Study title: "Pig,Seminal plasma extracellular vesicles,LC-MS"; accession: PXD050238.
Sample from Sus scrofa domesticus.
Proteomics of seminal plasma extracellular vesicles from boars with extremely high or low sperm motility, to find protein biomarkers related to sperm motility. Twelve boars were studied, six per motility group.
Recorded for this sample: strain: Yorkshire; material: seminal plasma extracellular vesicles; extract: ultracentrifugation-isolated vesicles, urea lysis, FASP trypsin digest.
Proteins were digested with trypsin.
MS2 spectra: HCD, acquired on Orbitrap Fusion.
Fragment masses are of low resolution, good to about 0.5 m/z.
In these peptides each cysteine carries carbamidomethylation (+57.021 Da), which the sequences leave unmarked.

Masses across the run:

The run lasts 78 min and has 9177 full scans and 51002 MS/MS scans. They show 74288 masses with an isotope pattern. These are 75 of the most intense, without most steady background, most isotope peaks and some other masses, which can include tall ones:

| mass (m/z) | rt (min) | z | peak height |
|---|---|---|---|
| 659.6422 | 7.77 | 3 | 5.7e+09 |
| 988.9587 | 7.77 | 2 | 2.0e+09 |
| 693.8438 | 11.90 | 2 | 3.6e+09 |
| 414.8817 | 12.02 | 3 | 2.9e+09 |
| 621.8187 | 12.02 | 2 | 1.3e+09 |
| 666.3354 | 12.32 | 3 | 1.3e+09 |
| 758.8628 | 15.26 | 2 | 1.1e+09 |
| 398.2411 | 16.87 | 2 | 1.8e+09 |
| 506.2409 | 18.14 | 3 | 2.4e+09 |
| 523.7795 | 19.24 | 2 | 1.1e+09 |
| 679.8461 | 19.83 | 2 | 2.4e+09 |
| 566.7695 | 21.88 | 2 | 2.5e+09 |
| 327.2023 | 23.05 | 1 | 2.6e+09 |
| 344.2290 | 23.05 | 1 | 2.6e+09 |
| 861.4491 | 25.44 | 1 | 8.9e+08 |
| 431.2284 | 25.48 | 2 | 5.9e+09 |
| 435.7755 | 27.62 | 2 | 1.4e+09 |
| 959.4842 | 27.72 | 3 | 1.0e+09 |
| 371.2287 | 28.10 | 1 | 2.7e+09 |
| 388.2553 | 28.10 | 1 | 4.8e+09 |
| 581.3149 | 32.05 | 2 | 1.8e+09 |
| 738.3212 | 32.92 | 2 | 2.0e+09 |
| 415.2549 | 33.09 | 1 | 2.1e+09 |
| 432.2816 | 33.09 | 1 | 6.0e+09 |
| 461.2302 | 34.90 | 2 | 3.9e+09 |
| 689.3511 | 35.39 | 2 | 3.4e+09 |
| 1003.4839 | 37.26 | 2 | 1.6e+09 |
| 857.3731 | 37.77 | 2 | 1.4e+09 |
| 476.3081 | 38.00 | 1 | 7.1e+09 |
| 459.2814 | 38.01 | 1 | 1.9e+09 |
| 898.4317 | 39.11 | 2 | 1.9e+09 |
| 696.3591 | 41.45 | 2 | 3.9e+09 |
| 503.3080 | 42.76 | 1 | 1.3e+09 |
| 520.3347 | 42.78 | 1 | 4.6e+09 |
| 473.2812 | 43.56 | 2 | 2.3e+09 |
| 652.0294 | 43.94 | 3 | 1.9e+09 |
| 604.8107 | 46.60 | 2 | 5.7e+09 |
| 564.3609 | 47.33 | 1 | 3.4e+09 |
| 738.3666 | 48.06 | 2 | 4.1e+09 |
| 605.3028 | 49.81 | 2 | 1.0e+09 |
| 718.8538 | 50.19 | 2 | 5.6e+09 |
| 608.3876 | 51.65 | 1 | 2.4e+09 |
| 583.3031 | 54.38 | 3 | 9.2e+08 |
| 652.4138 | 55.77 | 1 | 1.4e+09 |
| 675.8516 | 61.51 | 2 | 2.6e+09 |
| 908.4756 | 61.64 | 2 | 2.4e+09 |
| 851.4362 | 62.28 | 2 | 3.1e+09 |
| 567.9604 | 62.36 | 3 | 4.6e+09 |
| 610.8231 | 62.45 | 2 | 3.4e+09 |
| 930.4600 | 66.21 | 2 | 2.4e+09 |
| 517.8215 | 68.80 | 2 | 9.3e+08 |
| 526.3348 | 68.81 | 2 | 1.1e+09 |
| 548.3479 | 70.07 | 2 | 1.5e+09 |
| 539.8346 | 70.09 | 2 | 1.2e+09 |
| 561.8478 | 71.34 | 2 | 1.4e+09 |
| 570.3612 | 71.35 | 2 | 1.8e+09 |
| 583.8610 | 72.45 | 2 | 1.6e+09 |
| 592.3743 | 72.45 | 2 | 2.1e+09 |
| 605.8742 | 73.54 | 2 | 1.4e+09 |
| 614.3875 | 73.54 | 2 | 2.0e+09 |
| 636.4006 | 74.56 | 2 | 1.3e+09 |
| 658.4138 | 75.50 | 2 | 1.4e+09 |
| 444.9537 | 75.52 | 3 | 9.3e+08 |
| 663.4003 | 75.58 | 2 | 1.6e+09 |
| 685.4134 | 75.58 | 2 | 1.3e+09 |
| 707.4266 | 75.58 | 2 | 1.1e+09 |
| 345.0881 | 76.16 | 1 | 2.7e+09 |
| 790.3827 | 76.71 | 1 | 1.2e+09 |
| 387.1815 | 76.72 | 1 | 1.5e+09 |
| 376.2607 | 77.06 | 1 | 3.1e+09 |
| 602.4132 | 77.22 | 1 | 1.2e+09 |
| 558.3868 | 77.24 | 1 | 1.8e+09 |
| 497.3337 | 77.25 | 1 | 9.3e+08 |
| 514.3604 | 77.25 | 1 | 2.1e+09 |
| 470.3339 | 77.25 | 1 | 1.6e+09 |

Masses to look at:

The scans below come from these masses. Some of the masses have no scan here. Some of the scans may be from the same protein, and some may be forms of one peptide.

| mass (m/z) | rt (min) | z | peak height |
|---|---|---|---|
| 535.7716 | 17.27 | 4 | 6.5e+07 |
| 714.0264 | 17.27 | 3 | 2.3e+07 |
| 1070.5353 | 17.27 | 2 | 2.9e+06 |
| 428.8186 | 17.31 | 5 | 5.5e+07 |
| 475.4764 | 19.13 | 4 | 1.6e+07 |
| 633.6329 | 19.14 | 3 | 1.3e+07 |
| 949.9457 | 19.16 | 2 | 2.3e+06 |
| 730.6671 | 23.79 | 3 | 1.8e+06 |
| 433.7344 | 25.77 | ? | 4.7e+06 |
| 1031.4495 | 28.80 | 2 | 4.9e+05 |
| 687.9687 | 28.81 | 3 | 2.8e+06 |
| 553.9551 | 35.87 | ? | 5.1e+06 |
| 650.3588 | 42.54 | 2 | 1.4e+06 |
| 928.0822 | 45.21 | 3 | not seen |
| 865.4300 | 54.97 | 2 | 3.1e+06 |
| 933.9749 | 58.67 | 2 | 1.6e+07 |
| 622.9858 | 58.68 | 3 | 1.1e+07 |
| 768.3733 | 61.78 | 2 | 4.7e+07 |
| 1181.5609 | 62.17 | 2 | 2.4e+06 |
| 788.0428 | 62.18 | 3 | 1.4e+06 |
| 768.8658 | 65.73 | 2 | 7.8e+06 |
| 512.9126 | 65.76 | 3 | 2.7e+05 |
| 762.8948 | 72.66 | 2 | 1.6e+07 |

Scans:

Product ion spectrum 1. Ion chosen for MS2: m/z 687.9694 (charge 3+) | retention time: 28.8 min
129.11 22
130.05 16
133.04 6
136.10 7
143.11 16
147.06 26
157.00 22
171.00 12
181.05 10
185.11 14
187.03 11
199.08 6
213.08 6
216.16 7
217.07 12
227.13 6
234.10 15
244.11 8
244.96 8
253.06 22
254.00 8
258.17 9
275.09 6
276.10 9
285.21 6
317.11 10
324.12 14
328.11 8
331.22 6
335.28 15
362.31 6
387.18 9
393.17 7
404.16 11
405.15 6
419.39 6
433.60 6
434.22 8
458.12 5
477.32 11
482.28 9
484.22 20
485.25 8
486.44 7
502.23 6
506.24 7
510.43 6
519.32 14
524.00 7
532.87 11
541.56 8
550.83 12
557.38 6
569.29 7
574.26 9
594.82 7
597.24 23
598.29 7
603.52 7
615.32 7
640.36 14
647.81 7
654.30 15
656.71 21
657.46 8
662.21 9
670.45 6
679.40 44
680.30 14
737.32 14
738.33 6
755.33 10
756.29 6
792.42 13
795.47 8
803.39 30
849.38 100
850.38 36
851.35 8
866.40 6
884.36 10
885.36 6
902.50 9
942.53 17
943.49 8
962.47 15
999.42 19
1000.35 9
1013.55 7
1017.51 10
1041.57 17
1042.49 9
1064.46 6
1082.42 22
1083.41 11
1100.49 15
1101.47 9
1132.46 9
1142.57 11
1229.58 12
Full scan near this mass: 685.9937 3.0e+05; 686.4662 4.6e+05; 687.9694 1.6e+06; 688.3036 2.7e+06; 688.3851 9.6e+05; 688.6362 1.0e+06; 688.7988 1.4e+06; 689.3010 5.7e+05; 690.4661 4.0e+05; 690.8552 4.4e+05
Fragment matches:
147.06 y1 +K
276.10 y2 +E
519.32 y4 +NE
679.40 y5 +C
792.42 y6 +I
849.38 y7 +G
962.47 y8 +I
253.06 b2 +DH
324.12 b3 +A
484.22 b4 +C
597.24 b5 +I
755.33 b7 +GT
884.36 b8 +E
999.42 b9 +D
1100.49 b10 +T
550.83 b10^2+
129.11 y1-H2O
258.17 y2-H2O
387.18 y3-H2O
502.23 y4-NH3
737.32 b7-H2O
866.40 b8-H2O
1082.42 b10-H2O
569.29 a5
654.30 b6 or y11^2+
485.25 b4 iso1
680.30 y5 iso1
738.33 b7-H2O iso1
756.29 b7 iso1
850.38 y7 iso1
885.36 b8 iso1
1000.35 b9 iso1
1083.41 b10-H2O iso1
1101.47 b10 iso1
What it could be:
1. DHACIGTEDTIGICNEEK: 99%
Protein: Beta-defensin 130-like (LOC110257049, A0A8D1MMU6)

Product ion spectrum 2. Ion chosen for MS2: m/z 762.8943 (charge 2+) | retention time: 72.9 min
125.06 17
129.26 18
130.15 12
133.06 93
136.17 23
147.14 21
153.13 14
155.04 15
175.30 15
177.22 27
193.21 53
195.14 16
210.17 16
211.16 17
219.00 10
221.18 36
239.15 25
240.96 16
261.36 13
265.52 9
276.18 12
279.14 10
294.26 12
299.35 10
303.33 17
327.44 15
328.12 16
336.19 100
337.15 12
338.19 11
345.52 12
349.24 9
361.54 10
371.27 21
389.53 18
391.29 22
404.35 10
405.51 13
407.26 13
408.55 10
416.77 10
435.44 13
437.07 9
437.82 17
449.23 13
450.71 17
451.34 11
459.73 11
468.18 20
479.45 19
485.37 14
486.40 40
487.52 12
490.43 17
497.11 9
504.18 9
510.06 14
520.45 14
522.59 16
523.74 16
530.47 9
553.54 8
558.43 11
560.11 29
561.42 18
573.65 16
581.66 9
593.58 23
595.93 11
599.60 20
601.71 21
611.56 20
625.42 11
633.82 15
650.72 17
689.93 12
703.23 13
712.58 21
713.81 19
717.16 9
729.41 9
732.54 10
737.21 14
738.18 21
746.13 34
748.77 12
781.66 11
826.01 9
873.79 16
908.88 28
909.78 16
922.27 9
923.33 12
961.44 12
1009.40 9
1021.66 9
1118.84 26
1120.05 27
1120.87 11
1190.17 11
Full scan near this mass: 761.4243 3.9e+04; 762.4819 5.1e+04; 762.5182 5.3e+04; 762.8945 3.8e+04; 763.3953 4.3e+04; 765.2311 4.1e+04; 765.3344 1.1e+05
Fragment matches:
147.14 y1 +K
294.26 y2 +F
520.45 y4 +LL
748.77 y6 +N[Deamidated]L
1021.66 y8 +LC
1118.84 y9 +P
221.18 b2 +GY
336.19 b3 +D
504.18 b5 +AP
129.26 y1-H2O
486.40 b5-H2O
193.21 a2
407.26 b4 or y3
136.17 imm Y
487.52 b5-H2O iso1
What it could be:
1. GYDAPLCN[Deamidated]LLLFK: 98%
Protein: long-chain-fatty-acid--CoA ligase (ACSL4, A0A0B8RW50)

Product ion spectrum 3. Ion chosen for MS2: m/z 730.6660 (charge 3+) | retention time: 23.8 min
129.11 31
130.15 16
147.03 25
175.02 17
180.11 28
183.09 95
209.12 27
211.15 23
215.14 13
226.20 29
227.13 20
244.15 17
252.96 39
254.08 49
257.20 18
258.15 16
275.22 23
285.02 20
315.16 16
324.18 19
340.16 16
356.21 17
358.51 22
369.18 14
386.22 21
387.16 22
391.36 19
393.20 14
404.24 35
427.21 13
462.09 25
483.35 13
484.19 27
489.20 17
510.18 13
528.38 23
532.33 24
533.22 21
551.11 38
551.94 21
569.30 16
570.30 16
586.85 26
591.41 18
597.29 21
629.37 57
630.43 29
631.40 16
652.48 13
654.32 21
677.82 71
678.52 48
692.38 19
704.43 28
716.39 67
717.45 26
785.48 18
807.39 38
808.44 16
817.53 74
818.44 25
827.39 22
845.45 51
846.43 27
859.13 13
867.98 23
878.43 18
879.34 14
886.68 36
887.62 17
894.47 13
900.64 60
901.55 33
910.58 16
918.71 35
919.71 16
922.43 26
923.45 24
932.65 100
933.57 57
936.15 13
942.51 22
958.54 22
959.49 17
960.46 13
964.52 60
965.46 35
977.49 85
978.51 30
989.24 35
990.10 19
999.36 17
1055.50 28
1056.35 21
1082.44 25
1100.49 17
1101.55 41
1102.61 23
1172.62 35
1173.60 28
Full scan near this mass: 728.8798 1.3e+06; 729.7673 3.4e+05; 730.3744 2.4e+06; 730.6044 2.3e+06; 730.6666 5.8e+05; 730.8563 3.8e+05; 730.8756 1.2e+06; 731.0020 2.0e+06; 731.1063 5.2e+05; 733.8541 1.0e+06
Against scan 1, this peptide measures about 128.09 Da heavier. The peaks in common include scan 1's b2, b4, b5, b9, b10, b10^2+ and y1. Moved by the same mass: scan 1's y2 to 404.24 (y3 here), y5 to 807.39 (y6 here), y7 to 977.49 (y8 here).
Fragment matches:
147.03 y1 +K
275.22 y2 +K
404.24 y3 +E
807.39 y6 +CNE
977.49 y8 +GI
252.96 b2 +DH
484.19 b4 +AC
597.29 b5 +I
654.32 b6 +G
999.36 b9 +TED
1100.49 b10 +T
551.11 b10^2+
958.54 b17^2+
129.11 y1-H2O
257.20 y2-H2O
386.22 y3-H2O
324.18 b3 or y5^2+
692.38 b13^2+ or y18^3+
808.44 y6 iso1
978.51 y8 iso1
What it could be:
1. DHACIGTEDTIGICNEEKK: 99%
Protein: Beta-defensin 130-like (LOC110257049, A0A8D1MMU6)

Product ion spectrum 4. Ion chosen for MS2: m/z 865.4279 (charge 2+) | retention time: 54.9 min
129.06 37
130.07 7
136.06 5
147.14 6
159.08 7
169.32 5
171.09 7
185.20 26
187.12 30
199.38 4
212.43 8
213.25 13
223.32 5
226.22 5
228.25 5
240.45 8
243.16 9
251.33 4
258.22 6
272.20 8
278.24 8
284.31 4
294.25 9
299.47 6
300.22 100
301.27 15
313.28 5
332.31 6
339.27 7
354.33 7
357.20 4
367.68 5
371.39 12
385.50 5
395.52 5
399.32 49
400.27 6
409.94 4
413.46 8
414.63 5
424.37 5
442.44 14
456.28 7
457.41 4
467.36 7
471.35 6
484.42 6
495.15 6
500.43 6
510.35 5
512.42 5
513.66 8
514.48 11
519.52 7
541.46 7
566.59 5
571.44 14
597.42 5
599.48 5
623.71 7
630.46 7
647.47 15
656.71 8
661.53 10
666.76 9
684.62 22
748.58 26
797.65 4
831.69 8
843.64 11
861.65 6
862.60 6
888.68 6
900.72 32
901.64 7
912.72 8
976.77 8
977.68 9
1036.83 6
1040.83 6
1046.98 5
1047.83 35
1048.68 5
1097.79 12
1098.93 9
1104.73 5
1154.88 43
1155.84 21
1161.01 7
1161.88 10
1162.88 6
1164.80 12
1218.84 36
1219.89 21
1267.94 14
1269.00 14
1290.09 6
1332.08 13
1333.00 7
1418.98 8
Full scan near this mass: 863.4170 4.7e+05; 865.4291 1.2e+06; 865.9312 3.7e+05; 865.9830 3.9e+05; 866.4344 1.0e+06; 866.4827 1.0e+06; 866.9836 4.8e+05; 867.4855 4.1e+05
Fragment matches:
147.14 y1 +K
294.25 y2 +F
514.48 y4 +GY
661.53 y5 +M[Oxidation]
748.58 y6 +S
861.65 y7 +I
976.77 y8 +N[Deamidated]
1104.73 y9 +Q
1161.88 y10 +G
1218.84 y11 +G
666.76 y12^2+ +I
187.12 b2 +GE
300.22 b3 +I
399.32 b4 +V
512.42 b5 +I
843.64 y7-H2O
169.32 b2-H2O
1418.98 b14-H2O
371.39 a4
484.42 a5
541.46 a6
400.27 b4 iso1
1162.88 y10 iso1
1219.89 y11 iso1
What it could be:
1. GEIVIGGQN[Deamidated]ISM[Oxidation]GYFK: 90%
2. GEIVIGGQ[Deamidated]NISM[Oxidation]GYFK: 5%
Protein: long-chain-fatty-acid--CoA ligase (ACSL4, A0A0B8RW50)

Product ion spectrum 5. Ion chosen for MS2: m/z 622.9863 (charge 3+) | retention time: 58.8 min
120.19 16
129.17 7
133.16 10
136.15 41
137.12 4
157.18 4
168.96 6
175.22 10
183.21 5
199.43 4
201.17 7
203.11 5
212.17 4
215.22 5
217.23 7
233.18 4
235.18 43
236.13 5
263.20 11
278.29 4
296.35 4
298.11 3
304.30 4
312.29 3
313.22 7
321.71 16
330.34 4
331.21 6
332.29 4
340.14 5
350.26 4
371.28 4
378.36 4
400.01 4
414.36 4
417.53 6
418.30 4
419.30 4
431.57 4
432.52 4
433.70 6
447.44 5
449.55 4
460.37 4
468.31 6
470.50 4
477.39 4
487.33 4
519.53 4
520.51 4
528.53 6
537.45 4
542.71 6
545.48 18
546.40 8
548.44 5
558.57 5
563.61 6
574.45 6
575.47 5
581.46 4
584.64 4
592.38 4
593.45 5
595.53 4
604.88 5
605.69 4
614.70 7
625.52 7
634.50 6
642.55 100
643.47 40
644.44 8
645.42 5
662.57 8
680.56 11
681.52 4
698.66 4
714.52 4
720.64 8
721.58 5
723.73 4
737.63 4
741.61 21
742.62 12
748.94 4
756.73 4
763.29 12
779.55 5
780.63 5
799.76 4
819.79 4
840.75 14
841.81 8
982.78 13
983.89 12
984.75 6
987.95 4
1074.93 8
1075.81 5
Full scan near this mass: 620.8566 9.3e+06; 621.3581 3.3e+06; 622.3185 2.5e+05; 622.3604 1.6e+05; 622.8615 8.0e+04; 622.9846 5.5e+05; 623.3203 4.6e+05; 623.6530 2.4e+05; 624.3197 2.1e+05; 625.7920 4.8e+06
Fragment matches:
431.57 y3 +QQR
545.48 y4 +N
642.55 y5 +P
321.71 y5^2+
741.61 y6 +V
840.75 y7 +V
1074.93 y9 +SF
581.46 b5
680.56 b6 +V
175.22 y1 or a2
120.19 imm F
136.15 imm Y
546.40 y4 iso1
643.47 y5 iso1
681.52 b6 iso1
742.62 y6 iso1
841.81 y7 iso1
1075.81 y9 iso1
What it could be:
1. SDQSYVISFVVPNQQR: 99%
Protein: long-chain-fatty-acid--CoA ligase (ACSL4, A0A0B8RW50)

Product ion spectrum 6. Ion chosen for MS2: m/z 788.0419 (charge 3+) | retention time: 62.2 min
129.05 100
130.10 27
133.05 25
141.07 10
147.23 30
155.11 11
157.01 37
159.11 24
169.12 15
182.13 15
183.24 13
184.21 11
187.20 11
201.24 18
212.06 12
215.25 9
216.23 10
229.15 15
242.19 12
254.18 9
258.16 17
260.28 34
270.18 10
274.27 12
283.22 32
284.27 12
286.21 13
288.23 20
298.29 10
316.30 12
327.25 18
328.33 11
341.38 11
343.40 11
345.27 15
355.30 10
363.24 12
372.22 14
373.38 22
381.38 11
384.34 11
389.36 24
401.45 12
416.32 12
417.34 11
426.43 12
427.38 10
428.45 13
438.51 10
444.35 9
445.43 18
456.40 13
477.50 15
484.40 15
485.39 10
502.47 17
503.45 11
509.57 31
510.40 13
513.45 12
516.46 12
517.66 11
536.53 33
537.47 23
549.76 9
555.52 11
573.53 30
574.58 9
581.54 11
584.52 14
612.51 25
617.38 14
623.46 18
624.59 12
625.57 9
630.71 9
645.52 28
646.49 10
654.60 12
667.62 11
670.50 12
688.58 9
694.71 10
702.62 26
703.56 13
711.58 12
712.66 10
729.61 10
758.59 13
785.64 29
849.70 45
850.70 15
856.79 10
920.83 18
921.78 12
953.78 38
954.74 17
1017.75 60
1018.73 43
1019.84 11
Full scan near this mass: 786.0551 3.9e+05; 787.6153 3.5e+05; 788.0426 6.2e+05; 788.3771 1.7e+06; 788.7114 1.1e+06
Fragment matches:
147.23 y1 +K
260.28 y2 +L
373.38 y3 +I
502.47 y4 +E
573.53 y5 +A
702.62 y6 +E
849.70 y7 +M[Oxidation]
1017.75 y9 +PA
509.57 y9^2+
623.46 y11^2+ +NN
157.01 b2 +GV
286.21 b3 +E
343.40 b4 +G
444.35 b5 +T
729.61 b7 +WV
129.05 a2 or y1-H2O
159.11 imm W
574.58 y5 iso1
850.70 y7 iso1
1018.73 y9 iso1
What it could be:
1. GVEGTWVDICNNPAM[Oxidation]EAEILK: 99%
Protein: long-chain-fatty-acid--CoA ligase (ACSL4, A0A0B8RW50)

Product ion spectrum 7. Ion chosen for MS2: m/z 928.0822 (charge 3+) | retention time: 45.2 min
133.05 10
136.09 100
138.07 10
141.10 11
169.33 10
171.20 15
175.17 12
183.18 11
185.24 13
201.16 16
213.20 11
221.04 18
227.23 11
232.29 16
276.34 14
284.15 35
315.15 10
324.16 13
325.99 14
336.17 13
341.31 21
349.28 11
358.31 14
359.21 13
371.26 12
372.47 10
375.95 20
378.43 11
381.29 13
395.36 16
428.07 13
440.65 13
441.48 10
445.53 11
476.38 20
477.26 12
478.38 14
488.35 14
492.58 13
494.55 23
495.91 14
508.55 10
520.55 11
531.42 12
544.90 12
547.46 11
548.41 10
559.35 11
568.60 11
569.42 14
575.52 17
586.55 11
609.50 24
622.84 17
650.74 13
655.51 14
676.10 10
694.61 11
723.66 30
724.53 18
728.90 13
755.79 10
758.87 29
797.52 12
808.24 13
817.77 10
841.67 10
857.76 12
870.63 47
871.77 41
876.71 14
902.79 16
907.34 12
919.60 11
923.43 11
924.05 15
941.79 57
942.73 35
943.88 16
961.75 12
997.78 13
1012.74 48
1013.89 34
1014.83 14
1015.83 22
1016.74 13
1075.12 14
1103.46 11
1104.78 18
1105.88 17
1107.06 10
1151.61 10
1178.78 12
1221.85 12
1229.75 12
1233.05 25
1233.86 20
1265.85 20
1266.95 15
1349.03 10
Fragment matches: no ion series assigned
What it could be: unknown

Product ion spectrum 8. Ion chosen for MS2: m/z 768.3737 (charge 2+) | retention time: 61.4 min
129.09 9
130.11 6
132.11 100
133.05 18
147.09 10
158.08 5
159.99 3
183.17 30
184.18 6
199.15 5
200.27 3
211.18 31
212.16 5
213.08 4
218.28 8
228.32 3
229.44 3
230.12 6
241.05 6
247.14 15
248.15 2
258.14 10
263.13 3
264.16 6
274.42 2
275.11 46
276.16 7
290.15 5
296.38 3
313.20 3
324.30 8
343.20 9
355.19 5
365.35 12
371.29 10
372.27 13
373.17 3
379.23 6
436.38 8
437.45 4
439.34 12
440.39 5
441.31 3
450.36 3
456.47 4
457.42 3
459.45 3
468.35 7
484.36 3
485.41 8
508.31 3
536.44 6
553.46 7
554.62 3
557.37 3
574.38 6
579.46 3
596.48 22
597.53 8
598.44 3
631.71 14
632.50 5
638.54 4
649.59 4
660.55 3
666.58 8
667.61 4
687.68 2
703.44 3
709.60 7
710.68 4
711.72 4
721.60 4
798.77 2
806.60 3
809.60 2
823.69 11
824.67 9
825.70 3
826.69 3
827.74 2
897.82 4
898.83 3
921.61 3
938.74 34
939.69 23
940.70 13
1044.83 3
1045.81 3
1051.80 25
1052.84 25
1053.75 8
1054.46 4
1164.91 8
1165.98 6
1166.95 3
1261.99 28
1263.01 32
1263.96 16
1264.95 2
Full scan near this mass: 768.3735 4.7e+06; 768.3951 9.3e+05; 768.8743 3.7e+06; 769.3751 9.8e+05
Fragment matches:
147.09 y1 +K
218.28 y2 +A
365.35 y3 +F
436.38 y4 +A
596.48 y5 +C
709.60 y6 +I
823.69 y7 +N
938.74 y8 +D
1051.80 y9 +I
1164.91 y10 +L
1261.99 y11 +P
631.71 y11^2+
275.11 b2 +NC
372.27 b3 +P
485.41 b4 +L
579.46 y5-NH3
806.60 y7-NH3
921.61 y8-NH3
258.14 b2-NH3
468.35 b4-NH3
809.60 b7-H2O
247.14 a2
373.17 b3 iso1
597.53 y5 iso1
710.68 y6 iso1
939.69 y8 iso1
1165.98 y10 iso1
What it could be:
1. NCPLIDNICAFAK: 99%
Protein: long-chain-fatty-acid--CoA ligase (ACSL4, A0A0B8RW50)

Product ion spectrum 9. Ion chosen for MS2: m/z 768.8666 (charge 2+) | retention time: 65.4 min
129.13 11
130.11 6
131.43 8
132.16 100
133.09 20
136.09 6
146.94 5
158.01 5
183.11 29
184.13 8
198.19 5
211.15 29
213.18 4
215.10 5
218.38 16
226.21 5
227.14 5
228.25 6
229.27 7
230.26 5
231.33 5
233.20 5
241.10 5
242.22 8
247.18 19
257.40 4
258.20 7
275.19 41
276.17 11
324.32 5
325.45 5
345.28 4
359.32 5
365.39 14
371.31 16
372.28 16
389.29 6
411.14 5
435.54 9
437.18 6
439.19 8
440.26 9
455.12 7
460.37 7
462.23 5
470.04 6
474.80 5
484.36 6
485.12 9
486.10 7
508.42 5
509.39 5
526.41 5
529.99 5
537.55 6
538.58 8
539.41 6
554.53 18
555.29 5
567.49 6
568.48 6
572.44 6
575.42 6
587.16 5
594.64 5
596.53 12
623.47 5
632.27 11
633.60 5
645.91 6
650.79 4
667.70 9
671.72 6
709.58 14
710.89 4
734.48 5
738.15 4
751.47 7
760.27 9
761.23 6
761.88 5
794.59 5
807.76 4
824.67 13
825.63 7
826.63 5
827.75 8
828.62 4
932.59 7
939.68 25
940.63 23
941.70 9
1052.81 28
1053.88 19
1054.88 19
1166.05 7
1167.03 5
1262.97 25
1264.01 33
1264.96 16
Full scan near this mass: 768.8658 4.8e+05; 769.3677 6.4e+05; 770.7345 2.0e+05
Compared with scan 8, this peptide measures about 0.99 Da heavier. Recurring here: scan 8's b2, y2, y3, y5 and y6.
Fragment matches:
218.38 y2 +AK
365.39 y3 +F
596.53 y5 +CA
709.58 y6 +I
824.67 y7 +N[Deamidated]
939.68 y8 +D
1052.81 y9 +I
1262.97 y11 +PL
632.27 y11^2+
275.19 b2 +NC
828.62 b7
941.70 b8 +I
258.20 b2-NH3
247.18 a2
760.27 prec-H2O^2+
825.63 y7 iso1
1053.88 y9 iso1
What it could be:
1. NCPLIDN[Deamidated]ICAFAK: 98%
Protein: long-chain-fatty-acid--CoA ligase (ACSL4, A0A0B8RW50)

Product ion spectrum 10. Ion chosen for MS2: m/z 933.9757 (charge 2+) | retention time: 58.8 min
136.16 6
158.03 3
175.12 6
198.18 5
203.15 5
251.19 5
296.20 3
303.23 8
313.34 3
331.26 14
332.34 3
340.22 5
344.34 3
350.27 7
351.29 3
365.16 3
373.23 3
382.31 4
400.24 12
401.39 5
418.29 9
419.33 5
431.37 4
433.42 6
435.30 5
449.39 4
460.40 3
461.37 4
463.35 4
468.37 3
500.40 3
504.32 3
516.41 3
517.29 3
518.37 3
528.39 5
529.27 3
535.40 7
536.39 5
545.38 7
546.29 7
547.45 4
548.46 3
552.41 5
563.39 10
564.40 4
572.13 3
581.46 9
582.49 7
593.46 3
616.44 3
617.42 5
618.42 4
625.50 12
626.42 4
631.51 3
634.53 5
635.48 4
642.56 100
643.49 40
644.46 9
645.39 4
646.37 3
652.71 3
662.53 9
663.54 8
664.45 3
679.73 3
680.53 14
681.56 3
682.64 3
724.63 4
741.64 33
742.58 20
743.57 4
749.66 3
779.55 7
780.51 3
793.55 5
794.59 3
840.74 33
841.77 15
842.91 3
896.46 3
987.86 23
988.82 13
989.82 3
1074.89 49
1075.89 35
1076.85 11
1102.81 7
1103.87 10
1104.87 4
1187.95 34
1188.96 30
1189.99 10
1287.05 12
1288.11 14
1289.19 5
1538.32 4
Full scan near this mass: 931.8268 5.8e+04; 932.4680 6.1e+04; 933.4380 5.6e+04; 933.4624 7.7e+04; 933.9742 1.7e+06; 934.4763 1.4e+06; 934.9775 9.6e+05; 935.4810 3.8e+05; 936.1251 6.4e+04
The same neutral mass as scan 5, at another charge and at about the same time. Recurring here: that scan's b5, b6, y3, y4, y5, y6, y7 and y9.
Fragment matches:
431.37 y3 +QQR
545.38 y4 +N
642.56 y5 +P
741.64 y6 +V
840.74 y7 +V
987.86 y8 +F
1074.89 y9 +S
1187.95 y10 +I
1287.05 y11 +V
203.15 b2 +SD
331.26 b3 +Q
418.29 b4 +S
581.46 b5 +Y
680.53 b6 +V
793.55 b7 +I
528.39 y4-NH3
625.50 y5-NH3
724.63 y6-NH3
313.34 b3-H2O
400.24 b4-H2O
563.39 b5-H2O
662.53 b6-H2O
136.16 imm Y
626.42 y5-NH3 iso1
643.49 y5 iso1
681.56 b6 iso1
742.58 y6 iso1
794.59 b7 iso1
841.77 y7 iso1
988.82 y8 iso1
1075.89 y9 iso1
1188.96 y10 iso1
What it could be:
1. SDQSYVISFVVPNQQR: 99%
Protein: long-chain-fatty-acid--CoA ligase (ACSL4, A0A0B8RW50)

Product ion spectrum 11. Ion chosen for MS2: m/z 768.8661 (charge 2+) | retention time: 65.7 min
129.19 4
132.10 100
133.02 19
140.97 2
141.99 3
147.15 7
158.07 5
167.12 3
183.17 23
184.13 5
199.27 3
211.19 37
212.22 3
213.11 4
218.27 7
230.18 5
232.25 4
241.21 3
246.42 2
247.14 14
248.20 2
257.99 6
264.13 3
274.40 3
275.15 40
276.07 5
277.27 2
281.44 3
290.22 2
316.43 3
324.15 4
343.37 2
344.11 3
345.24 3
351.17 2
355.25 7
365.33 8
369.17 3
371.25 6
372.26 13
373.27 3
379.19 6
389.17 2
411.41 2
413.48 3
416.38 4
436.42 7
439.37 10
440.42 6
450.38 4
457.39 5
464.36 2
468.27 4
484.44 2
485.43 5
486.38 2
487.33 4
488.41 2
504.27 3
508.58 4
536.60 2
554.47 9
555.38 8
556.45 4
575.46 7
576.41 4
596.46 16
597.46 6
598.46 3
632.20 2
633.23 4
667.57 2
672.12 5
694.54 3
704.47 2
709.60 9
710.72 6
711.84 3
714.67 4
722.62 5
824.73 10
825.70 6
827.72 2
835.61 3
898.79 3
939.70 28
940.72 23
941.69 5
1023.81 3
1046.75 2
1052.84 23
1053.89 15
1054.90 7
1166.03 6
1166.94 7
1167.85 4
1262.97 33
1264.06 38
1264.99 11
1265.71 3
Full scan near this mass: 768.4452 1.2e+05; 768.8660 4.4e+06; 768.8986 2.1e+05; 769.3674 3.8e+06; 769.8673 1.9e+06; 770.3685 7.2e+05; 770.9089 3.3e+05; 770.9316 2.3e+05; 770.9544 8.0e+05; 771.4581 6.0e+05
The same precursor as scan 9 and at about the same time. The peaks in common include that scan's y2, y3, y5, y6, y7, y8, y9 and y11.
Fragment matches:
147.15 y1 +K
218.27 y2 +A
365.33 y3 +F
436.42 y4 +A
596.46 y5 +C
709.60 y6 +I
824.73 y7 +N[Deamidated]
939.70 y8 +D
1052.84 y9 +I
1262.97 y11 +PL
275.15 b2 +NC
372.26 b3 +P
485.43 b4 +L
355.25 b3-NH3
468.27 b4-NH3
247.14 a2
457.39 a4
373.27 b3 iso1
597.46 y5 iso1
825.70 y7 iso1
1053.89 y9 iso1
What it could be:
1. NCPLIDN[Deamidated]ICAFAK: 98%
Protein: long-chain-fatty-acid--CoA ligase (ACSL4, A0A0B8RW50)

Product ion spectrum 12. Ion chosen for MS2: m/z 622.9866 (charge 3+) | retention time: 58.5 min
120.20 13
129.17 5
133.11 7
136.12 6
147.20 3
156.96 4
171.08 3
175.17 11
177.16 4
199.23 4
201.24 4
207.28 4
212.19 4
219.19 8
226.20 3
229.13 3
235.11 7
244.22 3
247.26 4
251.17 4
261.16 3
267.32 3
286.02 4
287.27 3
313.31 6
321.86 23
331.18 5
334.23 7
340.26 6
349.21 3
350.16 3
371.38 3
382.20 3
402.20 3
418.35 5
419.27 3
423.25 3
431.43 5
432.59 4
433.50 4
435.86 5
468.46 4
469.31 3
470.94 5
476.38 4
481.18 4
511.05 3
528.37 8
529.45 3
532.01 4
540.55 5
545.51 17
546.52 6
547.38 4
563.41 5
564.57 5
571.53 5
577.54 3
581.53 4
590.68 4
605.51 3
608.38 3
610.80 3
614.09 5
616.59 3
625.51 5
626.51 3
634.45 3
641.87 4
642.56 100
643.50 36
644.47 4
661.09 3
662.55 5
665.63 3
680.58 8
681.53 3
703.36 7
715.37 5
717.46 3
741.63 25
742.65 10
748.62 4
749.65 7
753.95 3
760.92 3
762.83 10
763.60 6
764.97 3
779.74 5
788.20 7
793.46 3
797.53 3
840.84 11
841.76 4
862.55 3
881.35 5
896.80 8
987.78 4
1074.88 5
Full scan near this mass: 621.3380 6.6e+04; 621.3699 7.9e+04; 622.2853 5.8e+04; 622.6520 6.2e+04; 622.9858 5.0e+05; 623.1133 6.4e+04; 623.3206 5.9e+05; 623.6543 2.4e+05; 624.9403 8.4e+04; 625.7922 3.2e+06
The same precursor as scan 5 and at about the same time. Recurring here: scan 5's b6, y3, y4, y5, y5^2+, y6, y7 and y9.
Fragment matches:
431.43 y3 +QQR
545.51 y4 +N
642.56 y5 +P
321.86 y5^2+
741.63 y6 +V
840.84 y7 +V
987.78 y8 +F
1074.88 y9 +S
418.35 b4
581.53 b5 +Y
680.58 b6 +V
175.17 y1 or a2
120.20 imm F
546.52 y4 iso1
643.50 y5 iso1
681.53 b6 iso1
742.65 y6 iso1
841.76 y7 iso1
What it could be:
1. SDQSYVISFVVPNQQR: 99%
Protein: long-chain-fatty-acid--CoA ligase (ACSL4, A0A0B8RW50)

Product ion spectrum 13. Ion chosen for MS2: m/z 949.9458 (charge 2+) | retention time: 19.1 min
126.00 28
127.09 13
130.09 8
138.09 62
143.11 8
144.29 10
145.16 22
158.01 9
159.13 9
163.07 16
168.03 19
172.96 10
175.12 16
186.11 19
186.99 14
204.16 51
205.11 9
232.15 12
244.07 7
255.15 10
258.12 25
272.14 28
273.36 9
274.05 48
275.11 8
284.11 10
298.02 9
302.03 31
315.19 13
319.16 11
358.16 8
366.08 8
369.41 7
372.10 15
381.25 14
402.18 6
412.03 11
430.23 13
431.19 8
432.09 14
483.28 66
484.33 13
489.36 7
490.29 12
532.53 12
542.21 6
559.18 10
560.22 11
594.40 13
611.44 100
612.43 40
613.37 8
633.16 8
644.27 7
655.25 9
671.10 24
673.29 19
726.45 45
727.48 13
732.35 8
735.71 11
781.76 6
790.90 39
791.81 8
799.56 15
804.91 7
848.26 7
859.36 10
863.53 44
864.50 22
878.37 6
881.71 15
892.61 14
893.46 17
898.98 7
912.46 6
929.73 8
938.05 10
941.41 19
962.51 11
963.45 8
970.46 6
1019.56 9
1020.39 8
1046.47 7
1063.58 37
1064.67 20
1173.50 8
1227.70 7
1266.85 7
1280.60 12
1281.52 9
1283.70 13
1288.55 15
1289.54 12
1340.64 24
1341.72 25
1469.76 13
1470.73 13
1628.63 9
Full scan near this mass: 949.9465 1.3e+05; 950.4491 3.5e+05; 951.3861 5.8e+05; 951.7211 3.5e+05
Fragment matches:
175.12 y1 +R
272.14 y2 +P
483.28 y4 +PN
611.44 y5 +K
726.45 y6 +D
863.53 y7 +H
962.51 y8 +V
1063.58 y9 +T
532.53 y9^2+
1283.70 y11 +GY
1340.64 y12 +G
671.10 y12^2+
1469.76 y13 +E
799.56 y14^2+ +Q
892.61 y15^2+ +W
302.03 b2 +DW
430.23 b3 +Q
559.18 b4 +E
673.29 b6 +GG
1173.50 b10
1288.55 b11 +D
255.15 y2-NH3
1046.47 y9-NH3
284.11 b2-H2O
542.21 b4-NH3
655.25 b6-H2O
274.05 a2
402.18 a3
159.13 imm W
484.33 y4 iso1
612.43 y5 iso1
727.48 y6 iso1
864.50 y7 iso1
963.45 y8 iso1
1064.67 y9 iso1
1289.54 b11 iso1
1341.72 y12 iso1
1470.73 y13 iso1
What it could be:
1. DWQEGGYTVHDKPNPR: 99%
Protein: long-chain-fatty-acid--CoA ligase (ACSL4, A0A0B8RW50)

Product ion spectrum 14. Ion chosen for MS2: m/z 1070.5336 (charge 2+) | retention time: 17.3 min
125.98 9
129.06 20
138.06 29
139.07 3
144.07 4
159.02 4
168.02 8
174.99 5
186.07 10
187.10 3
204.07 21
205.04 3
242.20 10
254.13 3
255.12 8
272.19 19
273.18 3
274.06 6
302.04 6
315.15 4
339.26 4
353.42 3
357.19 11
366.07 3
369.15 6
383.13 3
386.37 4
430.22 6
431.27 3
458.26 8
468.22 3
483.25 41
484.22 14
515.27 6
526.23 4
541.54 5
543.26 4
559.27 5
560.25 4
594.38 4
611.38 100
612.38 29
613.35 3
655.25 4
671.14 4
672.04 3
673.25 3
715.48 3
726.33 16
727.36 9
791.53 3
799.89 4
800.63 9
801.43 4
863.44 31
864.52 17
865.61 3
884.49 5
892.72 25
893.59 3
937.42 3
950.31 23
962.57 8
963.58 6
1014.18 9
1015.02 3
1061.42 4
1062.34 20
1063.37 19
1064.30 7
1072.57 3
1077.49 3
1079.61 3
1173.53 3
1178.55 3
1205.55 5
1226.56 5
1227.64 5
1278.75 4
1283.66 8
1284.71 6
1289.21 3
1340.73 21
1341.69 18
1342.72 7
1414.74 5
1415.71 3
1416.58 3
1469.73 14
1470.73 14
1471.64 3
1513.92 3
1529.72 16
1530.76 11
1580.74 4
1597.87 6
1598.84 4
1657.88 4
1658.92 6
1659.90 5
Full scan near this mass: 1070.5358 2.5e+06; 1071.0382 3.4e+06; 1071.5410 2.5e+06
Against scan 13, the neutral mass is about 241.18 Da heavier. Shared peaks include that scan's y5, y6, y7, y8, y11, y12, y13 and y15^2+. Shifted by that mass: scan 13's b2 to 543.26 (b4 here), b10 to 1414.74 (b12 here), b11 to 1529.72 (b13 here).
Fragment matches:
174.99 y1 +R
272.19 y2 +P
386.37 y3 +N
483.25 y4 +P
611.38 y5 +K
726.33 y6 +D
863.44 y7 +H
962.57 y8 +V
1226.56 y10 +YT
1283.66 y11 +G
1340.73 y12 +G
1469.73 y13 +E
1597.87 y14 +Q
892.72 y15^2+ +W
950.31 y16^2+ +D
1014.18 y17^2+ +K
242.20 b2 +LK
357.19 b3 +D
543.26 b4 +W
1077.49 b9
1178.55 b10 +T
1414.74 b12 +VH
1529.72 b13 +D
1657.88 b14 +K
254.13 y2-H2O
255.12 y2-NH3
369.15 y3-NH3
594.38 y5-NH3
1580.74 y14-NH3
339.26 b3-H2O
526.23 b4-NH3
515.27 a4
1062.34 prec-NH3^2+
159.02 imm W
484.22 y4 iso1
612.38 y5 iso1
727.36 y6 iso1
864.52 y7 iso1
963.58 y8 iso1
1227.64 y10 iso1
1284.71 y11 iso1
1341.69 y12 iso1
1415.71 b12 iso1
1470.73 y13 iso1
1530.76 b13 iso1
1598.84 y14 iso1
What it could be:
1. LKDWQEGGYTVHDKPNPR: 99%
Protein: long-chain-fatty-acid--CoA ligase (ACSL4, A0A0B8RW50)

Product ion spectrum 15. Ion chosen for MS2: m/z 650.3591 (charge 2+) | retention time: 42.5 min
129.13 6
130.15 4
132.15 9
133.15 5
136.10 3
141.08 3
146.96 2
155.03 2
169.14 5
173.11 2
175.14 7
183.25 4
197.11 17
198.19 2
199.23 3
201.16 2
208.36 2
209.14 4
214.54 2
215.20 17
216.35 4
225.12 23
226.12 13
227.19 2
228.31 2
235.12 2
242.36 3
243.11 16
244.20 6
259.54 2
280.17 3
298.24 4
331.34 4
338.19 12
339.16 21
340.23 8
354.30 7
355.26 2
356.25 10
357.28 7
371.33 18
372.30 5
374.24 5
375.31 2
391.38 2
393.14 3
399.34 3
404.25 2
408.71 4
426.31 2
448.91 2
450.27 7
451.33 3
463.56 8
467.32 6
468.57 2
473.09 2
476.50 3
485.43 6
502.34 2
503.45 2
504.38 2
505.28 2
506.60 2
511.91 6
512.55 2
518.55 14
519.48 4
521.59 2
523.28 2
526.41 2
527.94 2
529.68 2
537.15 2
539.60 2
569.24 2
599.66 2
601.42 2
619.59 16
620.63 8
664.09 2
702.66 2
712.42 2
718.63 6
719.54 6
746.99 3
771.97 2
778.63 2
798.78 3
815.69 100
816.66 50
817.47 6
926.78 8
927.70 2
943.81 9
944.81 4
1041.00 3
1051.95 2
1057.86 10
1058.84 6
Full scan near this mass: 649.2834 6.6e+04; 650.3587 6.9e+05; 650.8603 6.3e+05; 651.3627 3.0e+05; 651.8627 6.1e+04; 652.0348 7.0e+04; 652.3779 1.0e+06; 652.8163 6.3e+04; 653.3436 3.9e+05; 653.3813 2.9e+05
Fragment matches:
371.33 y3 +PVR
518.55 y4 +F
619.59 y5 +T
718.63 y6 +V
815.69 y7 +P
943.81 y8 +Q
1057.86 y9 +N
243.11 b2 +EL
485.43 b4 +NQ
926.78 y8-NH3
463.56 y8-H2O^2+
225.12 b2-H2O
339.16 b3-H2O
467.32 b4-H2O
215.20 a2
372.30 y3 iso1
519.48 y4 iso1
620.63 y5 iso1
816.66 y7 iso1
927.70 y8-NH3 iso1
944.81 y8 iso1
1058.84 y9 iso1
What it could be:
1. ELNQPVTFPVR: 99%
Protein: Family with sequence similarity 151 member B (FAM151B, A0A8D1ELH0)

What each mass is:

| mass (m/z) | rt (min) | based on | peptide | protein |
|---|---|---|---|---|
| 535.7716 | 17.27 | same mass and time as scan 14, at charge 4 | LKDWQEGGYTVHDKPNPR | ACSL4 |
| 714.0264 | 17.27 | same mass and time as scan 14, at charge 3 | LKDWQEGGYTVHDKPNPR | ACSL4 |
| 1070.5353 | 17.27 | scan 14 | LKDWQEGGYTVHDKPNPR | ACSL4 |
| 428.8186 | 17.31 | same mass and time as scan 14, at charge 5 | LKDWQEGGYTVHDKPNPR | ACSL4 |
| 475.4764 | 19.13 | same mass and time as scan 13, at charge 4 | DWQEGGYTVHDKPNPR | ACSL4 |
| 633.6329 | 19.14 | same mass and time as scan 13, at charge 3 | DWQEGGYTVHDKPNPR | ACSL4 |
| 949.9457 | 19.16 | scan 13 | DWQEGGYTVHDKPNPR | ACSL4 |
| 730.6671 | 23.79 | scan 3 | DHACIGTEDTIGICNEEKK | Beta-defensin 130-like (A0A8D1MMU6) |
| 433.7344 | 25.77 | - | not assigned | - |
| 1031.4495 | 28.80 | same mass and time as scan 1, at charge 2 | DHACIGTEDTIGICNEEK | Beta-defensin 130-like (A0A8D1MMU6) |
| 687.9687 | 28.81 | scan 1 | DHACIGTEDTIGICNEEK | Beta-defensin 130-like (A0A8D1MMU6) |
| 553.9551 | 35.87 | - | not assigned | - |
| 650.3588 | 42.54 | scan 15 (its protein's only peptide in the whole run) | ELNQPVTFPVR | FAM151B (rests on one peptide) |
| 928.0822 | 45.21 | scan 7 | not assigned | - |
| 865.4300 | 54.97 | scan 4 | GEIVIGGQN[Deamidated]ISM[Oxidation]GYFK (site uncertain) | ACSL4 |
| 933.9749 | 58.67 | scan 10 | SDQSYVISFVVPNQQR | ACSL4 |
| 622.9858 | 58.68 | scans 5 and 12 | SDQSYVISFVVPNQQR | ACSL4 |
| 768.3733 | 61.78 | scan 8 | NCPLIDNICAFAK | ACSL4 |
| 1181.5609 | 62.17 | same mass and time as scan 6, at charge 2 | GVEGTWVDICNNPAM[Oxidation]EAEILK | ACSL4 |
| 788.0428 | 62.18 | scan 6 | GVEGTWVDICNNPAM[Oxidation]EAEILK | ACSL4 |
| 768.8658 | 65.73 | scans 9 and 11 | NCPLIDN[Deamidated]ICAFAK | ACSL4 |
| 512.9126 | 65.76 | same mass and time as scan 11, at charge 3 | NCPLIDN[Deamidated]ICAFAK | ACSL4 |
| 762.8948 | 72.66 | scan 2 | GYDAPLCN[Deamidated]LLLFK | ACSL4 |

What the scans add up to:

- Scans 1 and 3: 2 peptides of Beta-defensin 130-like (LOC110257049, A0A8D1MMU6). These scans cover residues 40-58 of its 79 residues.
- Scans 2, 4, 5, 6, 8, 9, 10, 11, 12, 13 and 14: 7 peptides of long-chain-fatty-acid--CoA ligase (ACSL4, A0A0B8RW50). These scans cover residues 373-385, 458-491, 553-581 and 590-610 of its 670 residues.